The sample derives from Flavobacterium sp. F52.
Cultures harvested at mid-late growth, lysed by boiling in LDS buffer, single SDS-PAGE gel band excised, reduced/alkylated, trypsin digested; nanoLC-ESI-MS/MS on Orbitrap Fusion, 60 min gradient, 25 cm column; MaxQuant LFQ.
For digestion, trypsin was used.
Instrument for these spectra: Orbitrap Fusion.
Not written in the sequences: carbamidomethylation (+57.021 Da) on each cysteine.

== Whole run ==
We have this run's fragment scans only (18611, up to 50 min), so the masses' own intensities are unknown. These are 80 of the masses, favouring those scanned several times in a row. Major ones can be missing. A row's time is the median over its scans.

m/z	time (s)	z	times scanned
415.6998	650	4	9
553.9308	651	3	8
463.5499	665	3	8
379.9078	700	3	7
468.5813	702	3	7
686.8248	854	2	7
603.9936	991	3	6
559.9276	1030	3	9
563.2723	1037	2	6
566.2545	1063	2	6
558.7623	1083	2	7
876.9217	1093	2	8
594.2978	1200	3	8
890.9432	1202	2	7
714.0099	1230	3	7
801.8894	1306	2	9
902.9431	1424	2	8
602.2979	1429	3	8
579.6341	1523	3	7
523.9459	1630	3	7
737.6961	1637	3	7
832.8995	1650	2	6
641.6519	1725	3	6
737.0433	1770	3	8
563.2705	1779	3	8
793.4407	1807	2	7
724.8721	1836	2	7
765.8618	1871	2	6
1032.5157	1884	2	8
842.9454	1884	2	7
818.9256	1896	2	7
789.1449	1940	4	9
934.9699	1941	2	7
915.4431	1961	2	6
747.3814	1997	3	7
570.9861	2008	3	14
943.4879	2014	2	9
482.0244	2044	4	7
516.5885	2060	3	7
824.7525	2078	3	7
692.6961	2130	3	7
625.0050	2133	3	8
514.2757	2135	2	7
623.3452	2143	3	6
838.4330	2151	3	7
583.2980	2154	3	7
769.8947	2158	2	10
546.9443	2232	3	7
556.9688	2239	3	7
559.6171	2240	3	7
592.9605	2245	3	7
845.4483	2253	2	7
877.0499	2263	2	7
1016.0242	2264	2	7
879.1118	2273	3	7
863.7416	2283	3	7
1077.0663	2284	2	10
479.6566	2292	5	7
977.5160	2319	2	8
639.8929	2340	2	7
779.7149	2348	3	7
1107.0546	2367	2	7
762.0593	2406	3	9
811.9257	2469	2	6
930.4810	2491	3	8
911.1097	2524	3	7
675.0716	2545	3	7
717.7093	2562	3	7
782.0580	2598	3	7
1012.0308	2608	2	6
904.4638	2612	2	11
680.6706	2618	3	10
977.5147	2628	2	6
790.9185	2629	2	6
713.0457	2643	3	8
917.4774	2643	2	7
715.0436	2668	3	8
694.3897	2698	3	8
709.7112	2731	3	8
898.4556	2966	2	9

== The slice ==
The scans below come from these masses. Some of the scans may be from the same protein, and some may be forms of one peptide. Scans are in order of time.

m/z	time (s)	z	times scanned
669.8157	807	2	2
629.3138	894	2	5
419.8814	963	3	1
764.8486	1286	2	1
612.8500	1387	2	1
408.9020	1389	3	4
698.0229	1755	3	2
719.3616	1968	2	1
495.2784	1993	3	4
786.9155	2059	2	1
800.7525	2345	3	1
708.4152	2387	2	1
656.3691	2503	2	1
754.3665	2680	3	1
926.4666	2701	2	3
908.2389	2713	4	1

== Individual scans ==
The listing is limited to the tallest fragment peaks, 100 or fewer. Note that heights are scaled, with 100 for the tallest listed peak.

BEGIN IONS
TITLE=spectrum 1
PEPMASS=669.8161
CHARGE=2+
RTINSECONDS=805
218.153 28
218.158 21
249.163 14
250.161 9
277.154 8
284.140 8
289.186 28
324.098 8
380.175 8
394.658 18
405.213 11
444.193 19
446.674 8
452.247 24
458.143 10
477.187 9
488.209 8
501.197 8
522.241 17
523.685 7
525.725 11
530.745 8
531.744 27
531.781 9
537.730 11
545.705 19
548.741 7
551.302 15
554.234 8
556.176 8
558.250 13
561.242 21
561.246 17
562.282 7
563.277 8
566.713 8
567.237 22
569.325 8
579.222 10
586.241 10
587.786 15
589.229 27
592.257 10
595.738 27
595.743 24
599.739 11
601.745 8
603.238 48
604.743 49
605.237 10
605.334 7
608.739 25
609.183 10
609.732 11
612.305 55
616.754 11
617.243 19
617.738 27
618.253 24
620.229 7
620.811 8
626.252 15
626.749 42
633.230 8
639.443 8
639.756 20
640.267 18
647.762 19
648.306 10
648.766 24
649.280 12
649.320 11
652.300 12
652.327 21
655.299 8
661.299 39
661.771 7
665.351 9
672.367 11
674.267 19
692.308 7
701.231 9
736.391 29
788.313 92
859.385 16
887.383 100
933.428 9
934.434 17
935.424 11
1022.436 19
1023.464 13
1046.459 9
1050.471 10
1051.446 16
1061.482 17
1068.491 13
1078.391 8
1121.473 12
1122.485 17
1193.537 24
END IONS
Rank 1: DRTDDANVYAAK, probability 0.99
Fragment matches: 218.153 y2+, 289.186 y3+, 452.247 y4+, 665.351 y6+, 736.391 y7+, 612.305 y11++, 488.209 b4+, 603.238 b5+, 674.267 b6+, 788.313 b7+, 394.658 b7++, 887.383 b8+, 444.193 b8++, 525.725 b9++, 1121.473 b10+, 561.246 b10++, 1050.471 y10-NH3+, 859.385 a8+, 661.299 p-NH3++, 405.213 internal-VYAA

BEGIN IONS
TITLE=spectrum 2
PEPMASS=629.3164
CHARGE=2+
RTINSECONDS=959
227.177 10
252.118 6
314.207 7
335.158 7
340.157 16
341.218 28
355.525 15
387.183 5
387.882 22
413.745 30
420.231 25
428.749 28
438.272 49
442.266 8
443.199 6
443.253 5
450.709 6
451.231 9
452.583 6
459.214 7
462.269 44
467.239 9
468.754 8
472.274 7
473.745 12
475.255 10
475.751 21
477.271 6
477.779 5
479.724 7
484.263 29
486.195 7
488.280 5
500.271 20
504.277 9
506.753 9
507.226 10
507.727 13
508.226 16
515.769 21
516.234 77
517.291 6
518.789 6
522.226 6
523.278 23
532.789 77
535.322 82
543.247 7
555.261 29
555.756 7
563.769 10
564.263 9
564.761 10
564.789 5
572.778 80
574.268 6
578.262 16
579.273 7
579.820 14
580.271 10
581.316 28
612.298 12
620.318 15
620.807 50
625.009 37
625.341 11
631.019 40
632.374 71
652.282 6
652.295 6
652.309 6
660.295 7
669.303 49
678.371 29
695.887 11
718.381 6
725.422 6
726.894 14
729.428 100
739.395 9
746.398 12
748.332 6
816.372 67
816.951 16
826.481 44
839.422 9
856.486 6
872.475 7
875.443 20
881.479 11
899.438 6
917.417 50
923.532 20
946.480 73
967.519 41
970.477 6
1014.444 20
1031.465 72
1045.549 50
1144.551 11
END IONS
Rank 1: ILNTFNHENR, probability 0.99
Fragment matches: 555.261 y4+, 669.303 y5+, 335.158 y5++, 816.372 y6+, 917.417 y7+, 459.214 y7++, 1031.465 y8+, 516.234 y8++, 1144.551 y9+, 572.778 y9++, 227.177 b2+, 341.218 b3+, 442.266 b4+, 652.282 y5-NH3+, 1014.444 y8-NH3+, 507.226 y8-H2O++, 507.727 y8-NH3++, 563.769 y9-H2O++, 564.263 y9-NH3++, 620.318 p-H2O++, 620.807 p-NH3++, 508.226 y8-NH3++ M+1, 564.761 y9-NH3++ M+1

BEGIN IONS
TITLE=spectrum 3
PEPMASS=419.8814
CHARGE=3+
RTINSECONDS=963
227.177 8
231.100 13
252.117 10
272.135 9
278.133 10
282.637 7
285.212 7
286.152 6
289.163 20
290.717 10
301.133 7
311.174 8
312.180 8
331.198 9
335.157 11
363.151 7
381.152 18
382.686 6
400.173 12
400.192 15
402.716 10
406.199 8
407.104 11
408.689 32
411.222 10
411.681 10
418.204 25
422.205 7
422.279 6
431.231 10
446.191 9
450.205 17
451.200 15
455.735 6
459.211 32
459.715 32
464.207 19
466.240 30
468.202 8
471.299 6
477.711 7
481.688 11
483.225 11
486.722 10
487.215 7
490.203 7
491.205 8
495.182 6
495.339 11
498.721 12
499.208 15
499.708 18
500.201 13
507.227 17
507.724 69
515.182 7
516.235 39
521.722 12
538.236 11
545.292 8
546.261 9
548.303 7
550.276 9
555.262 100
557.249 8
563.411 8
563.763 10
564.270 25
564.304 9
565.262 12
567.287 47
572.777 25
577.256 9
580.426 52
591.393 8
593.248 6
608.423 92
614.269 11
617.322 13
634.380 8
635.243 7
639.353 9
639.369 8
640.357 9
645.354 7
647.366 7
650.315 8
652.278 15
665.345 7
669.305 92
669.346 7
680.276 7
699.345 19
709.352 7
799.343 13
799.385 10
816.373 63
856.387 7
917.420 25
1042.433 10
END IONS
Same neutral mass as scan 2, in a different charge state and at about the same time. Shared peaks include scan 2's y4+, y5+, y5++, y6+, y7+, y7++, y8++ and y9++.
Rank 1: ILNTFNHENR, probability 0.99
Fragment matches: 289.163 y2+, 418.204 y3+, 555.262 y4+, 278.133 y4++, 669.305 y5+, 335.157 y5++, 816.373 y6+, 408.689 y6++, 917.420 y7+, 459.211 y7++, 516.235 y8++, 572.777 y9++, 227.177 b2+, 272.135 y2-NH3+, 400.192 y3-H2O+, 538.236 y4-NH3+, 652.278 y5-NH3+, 799.343 y6-NH3+, 400.173 y6-NH3++, 450.205 y7-H2O++, 507.227 y8-H2O++, 507.724 y8-NH3++, 564.270 y9-NH3++, 381.152 internal-NHE, 459.715 y7++ M+1

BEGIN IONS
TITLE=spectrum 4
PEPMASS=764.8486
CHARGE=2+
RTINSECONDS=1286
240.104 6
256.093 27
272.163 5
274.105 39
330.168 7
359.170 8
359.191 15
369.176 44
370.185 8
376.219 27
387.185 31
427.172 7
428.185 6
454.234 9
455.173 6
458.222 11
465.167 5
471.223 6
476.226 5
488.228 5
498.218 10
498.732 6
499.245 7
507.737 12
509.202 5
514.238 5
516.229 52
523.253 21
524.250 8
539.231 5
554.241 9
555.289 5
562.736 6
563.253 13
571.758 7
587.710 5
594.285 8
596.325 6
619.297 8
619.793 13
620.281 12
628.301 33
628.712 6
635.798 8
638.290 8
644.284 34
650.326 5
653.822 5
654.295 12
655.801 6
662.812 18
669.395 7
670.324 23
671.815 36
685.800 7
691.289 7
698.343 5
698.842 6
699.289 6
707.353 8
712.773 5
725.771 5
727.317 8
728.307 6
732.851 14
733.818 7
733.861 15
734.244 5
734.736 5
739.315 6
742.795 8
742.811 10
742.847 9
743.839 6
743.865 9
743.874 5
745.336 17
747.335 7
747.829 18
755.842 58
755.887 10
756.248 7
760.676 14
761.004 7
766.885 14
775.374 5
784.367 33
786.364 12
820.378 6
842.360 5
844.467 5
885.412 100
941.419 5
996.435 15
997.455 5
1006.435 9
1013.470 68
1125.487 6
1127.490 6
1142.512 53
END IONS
Rank 1: DASLEQTNFM(ox)TQK, probability 0.99
Fragment matches: 376.219 y3+, 523.253 y4+, 670.324 y5+, 784.367 y6+, 885.412 y7+, 1013.470 y8+, 1142.512 y9+, 571.758 y9++, 628.301 y10++, 671.815 y11++, 274.105 b3+, 387.185 b4+, 516.229 b5+, 644.284 b6+, 745.336 b7+, 1006.435 b9+, 359.191 y3-NH3+, 996.435 y8-NH3+, 498.732 y8-NH3++, 1125.487 y9-NH3+, 563.253 y9-NH3++, 619.297 y10-H2O++, 619.793 y10-NH3++, 662.812 y11-H2O++, 698.343 y12-H2O++, 256.093 b3-H2O+, 369.176 b4-H2O+, 498.218 b5-H2O+, 727.317 b7-H2O+, 728.307 b7-NH3+, 842.360 b8-NH3+, 732.851 p-CH4SO++, 755.842 p-H2O++, 458.222 internal-SLEQ, 698.842 y12-H2O++ M+1

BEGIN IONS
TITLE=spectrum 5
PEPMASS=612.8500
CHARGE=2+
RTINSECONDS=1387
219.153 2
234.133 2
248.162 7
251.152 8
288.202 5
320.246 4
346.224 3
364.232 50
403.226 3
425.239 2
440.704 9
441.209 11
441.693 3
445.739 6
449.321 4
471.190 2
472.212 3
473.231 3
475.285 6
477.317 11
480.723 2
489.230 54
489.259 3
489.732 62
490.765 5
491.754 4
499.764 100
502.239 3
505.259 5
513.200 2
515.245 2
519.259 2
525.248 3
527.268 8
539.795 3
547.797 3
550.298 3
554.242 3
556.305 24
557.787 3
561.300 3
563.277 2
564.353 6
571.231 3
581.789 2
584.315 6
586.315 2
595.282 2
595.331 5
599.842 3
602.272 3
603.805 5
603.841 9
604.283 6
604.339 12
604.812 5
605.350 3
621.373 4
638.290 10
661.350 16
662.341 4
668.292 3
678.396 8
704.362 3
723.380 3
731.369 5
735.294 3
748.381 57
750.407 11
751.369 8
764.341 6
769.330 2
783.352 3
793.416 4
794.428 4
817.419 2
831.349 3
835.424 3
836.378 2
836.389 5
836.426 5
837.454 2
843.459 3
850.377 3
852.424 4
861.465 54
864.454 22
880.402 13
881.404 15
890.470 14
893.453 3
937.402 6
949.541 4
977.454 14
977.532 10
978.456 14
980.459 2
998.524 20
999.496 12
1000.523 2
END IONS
Rank 1: LLHLSGENITK, probability 0.99
Fragment matches: 248.162 y2+, 475.285 y4+, 661.350 y6+, 748.381 y7+, 861.465 y8+, 998.524 y9+, 499.764 y9++, 556.305 y10++, 364.232 b3+, 477.317 b4+, 564.353 b5+, 621.373 b6+, 750.407 b7+, 864.454 b8+, 977.532 b9+, 539.795 b10++, 586.315 y5-H2O+, 843.459 y8-H2O+, 490.765 y9-H2O++, 547.797 y10-NH3++, 346.224 b3-H2O+, 449.321 a4+, 949.541 a9+, 603.841 p-H2O++, 251.152 internal-LH, 604.339 p-H2O++ M+1

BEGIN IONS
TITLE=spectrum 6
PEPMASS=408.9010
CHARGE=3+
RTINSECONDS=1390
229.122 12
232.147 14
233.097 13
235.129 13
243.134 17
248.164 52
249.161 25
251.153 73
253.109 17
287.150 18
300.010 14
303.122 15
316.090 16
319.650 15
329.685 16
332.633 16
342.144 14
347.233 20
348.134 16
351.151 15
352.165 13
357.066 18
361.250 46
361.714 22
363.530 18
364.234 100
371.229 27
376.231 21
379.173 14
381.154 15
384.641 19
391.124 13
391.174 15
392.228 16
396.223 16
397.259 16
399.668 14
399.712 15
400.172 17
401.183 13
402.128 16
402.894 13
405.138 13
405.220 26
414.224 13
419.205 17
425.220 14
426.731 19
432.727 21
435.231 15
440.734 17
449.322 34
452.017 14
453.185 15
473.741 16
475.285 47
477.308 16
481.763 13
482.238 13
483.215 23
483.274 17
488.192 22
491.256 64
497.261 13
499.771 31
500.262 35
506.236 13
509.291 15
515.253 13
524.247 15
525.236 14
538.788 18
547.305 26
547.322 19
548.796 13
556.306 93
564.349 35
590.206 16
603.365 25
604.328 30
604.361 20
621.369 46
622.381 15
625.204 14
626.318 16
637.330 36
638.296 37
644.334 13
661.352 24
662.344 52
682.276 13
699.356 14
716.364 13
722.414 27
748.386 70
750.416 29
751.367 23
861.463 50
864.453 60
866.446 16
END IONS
The same neutral mass as scan 5, in a different charge state and at about the same time. Shared peaks include that scan's b8+, y2+, y4+, y6+, y7+, y8+, y9++ and y10++.
Rank 1: LLHLSGENITK, probability 0.99
Fragment matches: 248.164 y2+, 361.250 y3+, 475.285 y4+, 604.328 y5+, 661.352 y6+, 748.386 y7+, 861.463 y8+, 499.771 y9++, 556.306 y10++, 364.234 b3+, 564.349 b5+, 621.369 b6+, 750.416 b7+, 864.453 b8+, 432.727 b8++, 644.334 y6-NH3+, 491.256 y9-NH3++, 547.305 y10-H2O++, 603.365 b6-H2O+, 722.414 a7+, 402.894 p-H2O+++

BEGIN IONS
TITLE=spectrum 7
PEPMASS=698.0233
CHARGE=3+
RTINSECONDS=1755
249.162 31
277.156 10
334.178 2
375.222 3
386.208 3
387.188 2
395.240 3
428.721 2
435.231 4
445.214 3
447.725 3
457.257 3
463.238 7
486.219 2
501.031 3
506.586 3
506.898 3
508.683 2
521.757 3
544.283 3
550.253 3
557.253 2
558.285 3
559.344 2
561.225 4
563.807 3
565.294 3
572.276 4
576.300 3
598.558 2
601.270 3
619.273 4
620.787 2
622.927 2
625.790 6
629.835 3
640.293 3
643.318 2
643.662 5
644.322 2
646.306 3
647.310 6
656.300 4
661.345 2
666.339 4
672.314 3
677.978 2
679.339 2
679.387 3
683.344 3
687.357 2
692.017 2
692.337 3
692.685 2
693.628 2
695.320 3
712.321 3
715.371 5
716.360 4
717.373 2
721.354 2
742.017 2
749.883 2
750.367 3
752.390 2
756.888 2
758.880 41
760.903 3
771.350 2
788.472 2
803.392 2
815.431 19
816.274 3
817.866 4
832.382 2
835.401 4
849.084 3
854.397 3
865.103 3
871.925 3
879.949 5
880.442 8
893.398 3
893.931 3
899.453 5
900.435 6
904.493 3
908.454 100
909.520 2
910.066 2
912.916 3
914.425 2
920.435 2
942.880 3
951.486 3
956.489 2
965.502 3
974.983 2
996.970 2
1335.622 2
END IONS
Rank 1: YIGELSGDLQNDKGNLEVK, probability 0.90
Fragment matches: 375.222 y3+, 715.371 y13++, 758.880 y14++, 815.431 y15++, 879.949 y16++, 908.454 y17++, 277.156 b2+, 334.178 b3+, 576.300 b5+, 563.807 y10-H2O++, 749.883 y14-H2O++, 750.367 y14-NH3++, 899.453 y17-H2O++, 956.489 y18-NH3++, 445.214 b4-H2O+, 558.285 b5-H2O+, 249.162 a2+, 692.017 p-H2O+++, 692.337 p-NH3+++, 387.188 internal-GELS

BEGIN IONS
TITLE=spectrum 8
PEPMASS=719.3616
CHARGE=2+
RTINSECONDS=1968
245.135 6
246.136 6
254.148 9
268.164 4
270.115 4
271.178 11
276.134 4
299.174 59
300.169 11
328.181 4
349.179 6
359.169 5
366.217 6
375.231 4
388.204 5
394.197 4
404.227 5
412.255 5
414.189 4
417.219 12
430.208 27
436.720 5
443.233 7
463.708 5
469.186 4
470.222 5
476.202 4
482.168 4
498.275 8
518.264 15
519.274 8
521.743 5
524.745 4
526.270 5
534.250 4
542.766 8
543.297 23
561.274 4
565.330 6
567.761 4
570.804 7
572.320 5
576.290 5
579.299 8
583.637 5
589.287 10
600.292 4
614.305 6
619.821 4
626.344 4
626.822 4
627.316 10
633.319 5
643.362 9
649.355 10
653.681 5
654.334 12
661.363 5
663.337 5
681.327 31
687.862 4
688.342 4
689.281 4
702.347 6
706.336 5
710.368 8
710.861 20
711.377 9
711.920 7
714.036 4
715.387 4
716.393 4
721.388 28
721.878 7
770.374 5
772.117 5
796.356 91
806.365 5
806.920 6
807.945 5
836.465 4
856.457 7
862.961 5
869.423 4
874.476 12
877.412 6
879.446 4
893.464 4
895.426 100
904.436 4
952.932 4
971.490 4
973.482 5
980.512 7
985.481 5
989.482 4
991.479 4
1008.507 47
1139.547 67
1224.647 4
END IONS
Rank 1: NAIMLVDYTNQR, probability 0.99
Fragment matches: 417.219 y3+, 518.264 y4+, 681.327 y5+, 796.356 y6+, 895.426 y7+, 1008.507 y8+, 1139.547 y9+, 626.822 y10++, 299.174 b3+, 430.208 b4+, 543.297 b5+, 877.412 y7-H2O+, 991.479 y8-NH3+, 561.274 y9-H2O++, 526.270 b5-NH3+, 271.178 a3+

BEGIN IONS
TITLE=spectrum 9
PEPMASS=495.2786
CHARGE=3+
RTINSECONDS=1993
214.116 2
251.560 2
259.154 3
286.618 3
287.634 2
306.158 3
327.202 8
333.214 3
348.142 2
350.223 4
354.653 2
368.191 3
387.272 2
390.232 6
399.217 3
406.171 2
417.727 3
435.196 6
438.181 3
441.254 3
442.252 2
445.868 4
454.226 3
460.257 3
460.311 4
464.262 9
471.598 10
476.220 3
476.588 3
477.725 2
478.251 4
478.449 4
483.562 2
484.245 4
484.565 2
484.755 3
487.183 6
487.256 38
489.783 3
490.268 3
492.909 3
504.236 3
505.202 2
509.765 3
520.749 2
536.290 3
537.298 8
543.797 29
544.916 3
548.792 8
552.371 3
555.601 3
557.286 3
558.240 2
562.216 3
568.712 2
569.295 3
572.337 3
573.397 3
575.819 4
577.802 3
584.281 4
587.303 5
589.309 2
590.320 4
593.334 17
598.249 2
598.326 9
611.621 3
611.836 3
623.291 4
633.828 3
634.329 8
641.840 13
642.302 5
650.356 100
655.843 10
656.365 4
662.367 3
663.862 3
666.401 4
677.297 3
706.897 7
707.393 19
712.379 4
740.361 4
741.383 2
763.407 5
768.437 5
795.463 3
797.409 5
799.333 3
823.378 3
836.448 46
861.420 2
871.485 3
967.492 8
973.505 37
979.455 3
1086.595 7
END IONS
Rank 1: ALNVIHGEIFGVSK, probability 0.99
Fragment matches: 333.214 y3+, 390.232 y4+, 537.298 y5+, 836.448 y8+, 973.505 y9+, 487.256 y9++, 1086.595 y10+, 543.797 y10++, 593.334 y11++, 650.356 y12++, 706.897 y13++, 471.598 y13+++, 417.727 b8++, 478.251 y9-H2O++, 641.840 y12-NH3++, 214.116 internal-NV, 327.202 internal-LNV, 464.262 internal-NVIH

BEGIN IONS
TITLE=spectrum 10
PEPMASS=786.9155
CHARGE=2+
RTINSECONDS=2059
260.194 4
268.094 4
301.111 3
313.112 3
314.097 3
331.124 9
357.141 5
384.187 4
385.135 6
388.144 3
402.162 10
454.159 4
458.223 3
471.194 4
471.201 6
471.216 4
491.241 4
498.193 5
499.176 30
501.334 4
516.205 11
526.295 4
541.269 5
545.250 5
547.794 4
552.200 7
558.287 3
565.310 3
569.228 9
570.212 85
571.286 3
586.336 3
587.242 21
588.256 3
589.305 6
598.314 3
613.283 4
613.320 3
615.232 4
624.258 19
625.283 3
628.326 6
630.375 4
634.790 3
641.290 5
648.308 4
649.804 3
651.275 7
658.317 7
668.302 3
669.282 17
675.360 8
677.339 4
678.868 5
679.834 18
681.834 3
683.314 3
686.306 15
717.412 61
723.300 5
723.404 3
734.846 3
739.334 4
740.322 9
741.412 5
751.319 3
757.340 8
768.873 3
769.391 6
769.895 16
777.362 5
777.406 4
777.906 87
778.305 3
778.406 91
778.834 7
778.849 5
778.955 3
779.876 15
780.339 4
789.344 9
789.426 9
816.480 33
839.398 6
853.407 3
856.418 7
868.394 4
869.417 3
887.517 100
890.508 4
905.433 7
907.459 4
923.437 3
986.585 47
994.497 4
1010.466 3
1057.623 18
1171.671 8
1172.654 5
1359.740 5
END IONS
Rank 1: QSDANAVAVSEQLIK, probability 0.99
Fragment matches: 260.194 y2+, 501.334 y4+, 630.375 y5+, 717.412 y6+, 816.480 y7+, 887.517 y8+, 986.585 y9+, 1057.623 y10+, 1171.671 y11+, 586.336 y11++, 331.124 b3+, 402.162 b4+, 516.205 b5+, 587.242 b6+, 686.306 b7+, 757.340 b8+, 856.418 b9+, 313.112 b3-H2O+, 314.097 b3-NH3+, 385.135 b4-NH3+, 498.193 b5-H2O+, 499.176 b5-NH3+, 569.228 b6-H2O+, 570.212 b6-NH3+, 668.302 b7-H2O+, 669.282 b7-NH3+, 739.334 b8-H2O+, 740.322 b8-NH3+, 839.398 b9-NH3+, 658.317 a7+, 777.906 p-H2O++, 778.406 p-NH3++, 301.111 internal-DAN, 388.144 internal-SDAN, 458.223 internal-SEQL

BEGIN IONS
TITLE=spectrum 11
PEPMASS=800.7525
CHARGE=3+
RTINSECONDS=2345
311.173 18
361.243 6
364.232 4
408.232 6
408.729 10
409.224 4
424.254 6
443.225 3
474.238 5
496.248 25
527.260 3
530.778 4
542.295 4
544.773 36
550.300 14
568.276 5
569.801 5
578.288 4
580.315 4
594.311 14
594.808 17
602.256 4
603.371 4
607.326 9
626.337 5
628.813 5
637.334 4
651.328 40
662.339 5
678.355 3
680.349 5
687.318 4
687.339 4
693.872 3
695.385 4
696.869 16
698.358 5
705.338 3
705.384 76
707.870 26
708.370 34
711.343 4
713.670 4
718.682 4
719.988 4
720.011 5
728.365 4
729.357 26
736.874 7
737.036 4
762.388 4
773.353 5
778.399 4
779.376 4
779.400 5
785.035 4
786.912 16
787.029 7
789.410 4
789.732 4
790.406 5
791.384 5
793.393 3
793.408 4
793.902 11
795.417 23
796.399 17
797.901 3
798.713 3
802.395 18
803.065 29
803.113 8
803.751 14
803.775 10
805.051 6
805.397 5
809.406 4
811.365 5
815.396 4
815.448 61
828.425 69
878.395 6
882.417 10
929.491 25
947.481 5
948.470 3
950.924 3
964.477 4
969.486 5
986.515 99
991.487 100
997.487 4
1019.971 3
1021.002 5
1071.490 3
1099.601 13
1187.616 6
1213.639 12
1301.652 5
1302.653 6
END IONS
Rank 1: LLHSDYVYPVNIGNPDEITIK, probability 0.99
Fragment matches: 361.243 y3+, 603.371 y5+, 815.448 y7+, 408.232 y7++, 929.491 y8+, 986.515 y9+, 1099.601 y10+, 550.300 y10++, 1213.639 y11+, 607.326 y11++, 705.384 y13++, 786.912 y14++, 364.232 b3+, 729.357 b6+, 828.425 b7+, 991.487 b8+, 496.248 b8++, 544.773 b9++, 1187.616 b10+, 594.311 b10++, 1301.652 b11+, 651.328 b11++, 707.870 b12++, 793.408 b14++, 969.486 y9-NH3+, 696.869 y13-NH3++, 778.399 y14-NH3++, 711.343 b6-H2O+, 311.173 internal-PVN, 424.254 internal-PVNI, 594.808 b10++ M+1, 708.370 b12++ M+1, 1302.653 b11+ M+1

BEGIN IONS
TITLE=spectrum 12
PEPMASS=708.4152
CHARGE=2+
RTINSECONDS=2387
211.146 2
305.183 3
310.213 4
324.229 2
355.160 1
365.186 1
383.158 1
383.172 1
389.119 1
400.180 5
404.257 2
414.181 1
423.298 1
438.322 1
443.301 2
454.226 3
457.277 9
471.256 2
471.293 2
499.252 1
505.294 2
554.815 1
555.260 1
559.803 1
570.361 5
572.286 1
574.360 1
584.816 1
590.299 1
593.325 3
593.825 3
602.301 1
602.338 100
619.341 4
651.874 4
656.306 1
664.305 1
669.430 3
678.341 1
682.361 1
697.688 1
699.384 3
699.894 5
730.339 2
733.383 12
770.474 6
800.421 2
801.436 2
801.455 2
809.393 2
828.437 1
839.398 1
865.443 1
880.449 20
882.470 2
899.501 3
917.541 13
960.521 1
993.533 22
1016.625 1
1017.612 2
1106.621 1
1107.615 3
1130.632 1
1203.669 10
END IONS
Rank 1: IVPILFNNTVTGK, probability 0.99
Fragment matches: 305.183 y3+, 404.257 y4+, 505.294 y5+, 619.341 y6+, 733.383 y7+, 880.449 y8+, 993.533 y9+, 1106.621 y10+, 1203.669 y11+, 602.338 y11++, 651.874 y12++, 310.213 b3+, 423.298 b4+, 593.325 y11-H2O++, 593.825 y11-NH3++, 699.894 p-NH3++, 211.146 internal-PI, 324.229 internal-PIL, 471.293 internal-PILF, 699.384 internal-PILFNN

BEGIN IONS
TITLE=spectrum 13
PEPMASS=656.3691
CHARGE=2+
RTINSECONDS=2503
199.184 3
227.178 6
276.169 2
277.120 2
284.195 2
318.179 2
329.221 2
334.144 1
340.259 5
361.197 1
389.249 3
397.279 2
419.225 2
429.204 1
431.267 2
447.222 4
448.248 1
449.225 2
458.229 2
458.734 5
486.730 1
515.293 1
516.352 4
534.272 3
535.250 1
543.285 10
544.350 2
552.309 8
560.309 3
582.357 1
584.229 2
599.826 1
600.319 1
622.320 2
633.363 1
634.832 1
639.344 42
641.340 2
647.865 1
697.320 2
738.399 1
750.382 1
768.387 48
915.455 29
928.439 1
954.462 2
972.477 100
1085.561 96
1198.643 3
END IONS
Rank 1: IILGFESYLTR, probability 0.99
Fragment matches: 276.169 y2+, 389.249 y3+, 552.309 y4+, 639.344 y5+, 768.387 y6+, 915.455 y7+, 458.229 y7++, 972.477 y8+, 1085.561 y9+, 543.285 y9++, 1198.643 y10+, 599.826 y10++, 227.178 b2+, 340.259 b3+, 397.279 b4+, 544.350 b5+, 622.320 y5-NH3+, 750.382 y6-H2O+, 449.225 y7-H2O++, 954.462 y8-H2O+, 516.352 a5+, 277.120 internal-FE, 284.195 internal-ILG, 318.179 internal-LGF, 431.267 internal-ILGF, 447.222 internal-LGFE

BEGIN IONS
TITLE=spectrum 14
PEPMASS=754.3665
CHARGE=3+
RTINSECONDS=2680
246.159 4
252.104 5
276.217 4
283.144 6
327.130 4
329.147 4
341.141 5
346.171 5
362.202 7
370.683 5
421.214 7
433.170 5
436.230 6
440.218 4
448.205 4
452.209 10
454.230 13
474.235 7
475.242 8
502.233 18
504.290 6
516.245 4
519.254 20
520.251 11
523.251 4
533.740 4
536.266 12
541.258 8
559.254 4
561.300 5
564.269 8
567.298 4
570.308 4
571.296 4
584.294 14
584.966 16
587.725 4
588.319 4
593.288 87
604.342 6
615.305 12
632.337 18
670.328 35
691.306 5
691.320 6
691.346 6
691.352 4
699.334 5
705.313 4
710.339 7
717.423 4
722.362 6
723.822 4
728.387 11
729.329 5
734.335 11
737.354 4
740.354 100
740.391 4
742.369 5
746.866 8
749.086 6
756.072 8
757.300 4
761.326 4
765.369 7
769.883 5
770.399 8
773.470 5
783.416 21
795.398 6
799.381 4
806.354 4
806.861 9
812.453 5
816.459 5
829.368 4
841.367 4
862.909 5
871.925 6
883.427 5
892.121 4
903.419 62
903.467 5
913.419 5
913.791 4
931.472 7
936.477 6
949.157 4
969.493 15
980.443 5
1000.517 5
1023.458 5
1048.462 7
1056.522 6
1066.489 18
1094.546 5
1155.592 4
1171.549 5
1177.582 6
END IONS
Rank 1: GAINYILADYTYYFGSSSQK, probability 0.90
Fragment matches: 362.202 y3+, 536.266 y5+, 593.288 y6+, 740.354 y7+, 370.683 y7++, 903.419 y8+, 452.209 y8++, 1066.489 y9+, 533.740 y9++, 519.254 b5+, 632.337 b6+, 816.459 b8+, 1094.546 b10+, 1048.462 y9-H2O+, 806.861 y14-NH3++, 862.909 y15-H2O++, 502.233 b5-NH3+, 615.305 b6-NH3+, 728.387 b7-NH3+, 1177.582 b11-H2O+, 604.342 a6+, 327.130 internal-YY

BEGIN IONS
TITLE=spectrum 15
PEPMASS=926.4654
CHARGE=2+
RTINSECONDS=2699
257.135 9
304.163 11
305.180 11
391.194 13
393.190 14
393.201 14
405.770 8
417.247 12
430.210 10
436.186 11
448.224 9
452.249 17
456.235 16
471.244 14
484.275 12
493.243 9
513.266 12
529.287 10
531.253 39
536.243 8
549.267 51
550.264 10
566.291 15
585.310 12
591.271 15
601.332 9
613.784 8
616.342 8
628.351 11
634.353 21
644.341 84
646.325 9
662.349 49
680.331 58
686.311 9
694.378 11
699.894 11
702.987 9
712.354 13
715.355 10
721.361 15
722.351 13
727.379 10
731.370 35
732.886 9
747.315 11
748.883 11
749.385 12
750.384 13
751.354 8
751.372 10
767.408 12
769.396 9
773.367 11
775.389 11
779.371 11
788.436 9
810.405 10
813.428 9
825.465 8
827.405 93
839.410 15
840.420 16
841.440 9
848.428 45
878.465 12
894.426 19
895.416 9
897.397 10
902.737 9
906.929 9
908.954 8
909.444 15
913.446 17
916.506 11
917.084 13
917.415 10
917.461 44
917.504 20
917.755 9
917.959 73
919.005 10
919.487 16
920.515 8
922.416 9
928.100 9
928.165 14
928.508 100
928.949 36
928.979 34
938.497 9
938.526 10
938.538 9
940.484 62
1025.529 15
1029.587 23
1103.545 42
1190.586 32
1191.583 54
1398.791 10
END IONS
Rank 1: GVFSGTLSYLFNNFSAK, probability 0.99
Fragment matches: 305.180 y3+, 452.249 y4+, 566.291 y5+, 680.331 y6+, 827.405 y7+, 940.484 y8+, 1103.545 y9+, 1190.586 y10+, 731.370 y13++, 848.428 y15++, 304.163 b3+, 391.194 b4+, 448.224 b5+, 549.267 b6+, 662.349 b7+, 749.385 b8+, 1025.529 b10+, 839.410 y15-H2O++, 430.210 b5-H2O+, 531.253 b6-H2O+, 644.341 b7-H2O+, 894.426 b9-H2O+, 634.353 a7+, 917.461 p-H2O++, 917.959 p-NH3++

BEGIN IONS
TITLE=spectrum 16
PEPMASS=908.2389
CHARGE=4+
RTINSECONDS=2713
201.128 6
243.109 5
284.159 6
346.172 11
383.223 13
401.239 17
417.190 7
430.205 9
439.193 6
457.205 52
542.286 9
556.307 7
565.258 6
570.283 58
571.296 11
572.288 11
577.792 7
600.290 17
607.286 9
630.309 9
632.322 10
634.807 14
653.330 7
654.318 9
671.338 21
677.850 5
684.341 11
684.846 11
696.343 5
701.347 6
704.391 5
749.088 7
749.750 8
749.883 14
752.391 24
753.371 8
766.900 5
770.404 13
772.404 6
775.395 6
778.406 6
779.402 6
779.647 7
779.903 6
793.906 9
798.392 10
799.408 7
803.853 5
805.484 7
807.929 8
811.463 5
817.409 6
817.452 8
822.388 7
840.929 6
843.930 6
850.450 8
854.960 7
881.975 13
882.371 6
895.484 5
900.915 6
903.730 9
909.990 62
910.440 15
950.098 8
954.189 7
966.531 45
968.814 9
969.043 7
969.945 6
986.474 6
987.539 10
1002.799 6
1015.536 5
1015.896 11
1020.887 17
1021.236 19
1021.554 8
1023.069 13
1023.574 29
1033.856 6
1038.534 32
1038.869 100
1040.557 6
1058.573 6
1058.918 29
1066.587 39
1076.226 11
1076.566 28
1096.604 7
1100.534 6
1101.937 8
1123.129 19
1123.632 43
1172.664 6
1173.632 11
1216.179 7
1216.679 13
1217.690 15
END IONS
Rank 1: DVNQITVTDNVSVISIIGQDLSTFHKPYTALIK, probability 0.99
Fragment matches: 805.484 y7+, 1217.690 y10+, 817.452 y14++, 909.990 y16++, 966.531 y17++, 1023.069 y18++, 1066.587 y19++, 1123.129 y20++, 749.088 y20+++, 1172.664 y21++, 1216.179 y22++, 954.189 y26+++, 1020.887 y28+++, 1058.573 y29+++, 457.205 b4+, 570.283 b5+, 671.338 b6+, 770.404 b7+, 986.474 b9+, 1100.534 b10+, 439.193 b4-H2O+, 653.330 b6-H2O+, 654.318 b6-NH3+, 752.391 b7-H2O+, 753.371 b7-NH3+, 903.730 p-H2O++++, 1023.574 y18++ M+1, 1123.632 y20++ M+1, 1216.679 y22++ M+1

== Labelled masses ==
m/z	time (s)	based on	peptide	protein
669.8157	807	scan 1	DRTDDANVYAAK	Acriflavin resistance protein (A0A444W2T2)
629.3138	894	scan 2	ILNTFNHENR	Aspartate kinase (A0ABY0L842)
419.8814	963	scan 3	ILNTFNHENR	Aspartate kinase (A0ABY0L842)
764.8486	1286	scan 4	DASLEQTNFM(ox)TQK	Acriflavin resistance protein (A0A444W2T2)
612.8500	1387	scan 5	LLHLSGENITK	Aspartate kinase (A0ABY0L842)
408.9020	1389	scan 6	LLHLSGENITK	Aspartate kinase (A0ABY0L842)
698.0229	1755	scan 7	YIGELSGDLQNDKGNLEVK	Aspartate kinase (A0ABY0L842)
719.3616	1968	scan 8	NAIMLVDYTNQR	Acriflavin resistance protein (A0A444W2T2)
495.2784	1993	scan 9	ALNVIHGEIFGVSK	Aspartate kinase (A0ABY0L842)
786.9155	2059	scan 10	QSDANAVAVSEQLIK	Acriflavin resistance protein (A0A444W2T2)
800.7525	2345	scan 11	LLHSDYVYPVNIGNPDEITIK	UDP-glucuronate decarboxylase (A0A444W2D9)
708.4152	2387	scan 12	IVPILFNNTVTGK	Aspartate kinase (A0ABY0L842)
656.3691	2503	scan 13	IILGFESYLTR	Acriflavin resistance protein (A0A444W2T2)
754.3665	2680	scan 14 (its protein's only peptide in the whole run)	GAINYILADYTYYFGSSSQK	Outer membrane protein beta-barrel domain-containing protein (A0A444VXW7) (rests on one peptide)
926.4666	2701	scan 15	GVFSGTLSYLFNNFSAK	Aspartate kinase (A0ABY0L842)
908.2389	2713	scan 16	DVNQITVTDNVSVISIIGQDLSTFHKPYTALIK	Aspartate kinase (A0ABY0L842)

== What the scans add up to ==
- Scans 1, 4, 8, 10 and 13: 5 peptides of Acriflavin resistance protein (NU08_0840, A0A444W2T2, Flavobacterium anhuiense). These scans cover residues 286-300, 503-513, 575-587, 633-644 and 932-943 of its 1058 residues.
- Scans 2, 3, 5, 6, 7, 9, 12, 15 and 16: 7 peptides of Aspartate kinase (SAMN02927916_0438, A0ABY0L842, Flavobacterium anhuiense). These scans cover residues 271-280, 373-405, 408-420, 434-447, 604-614, 617-633 and 727-745 of its 804 residues.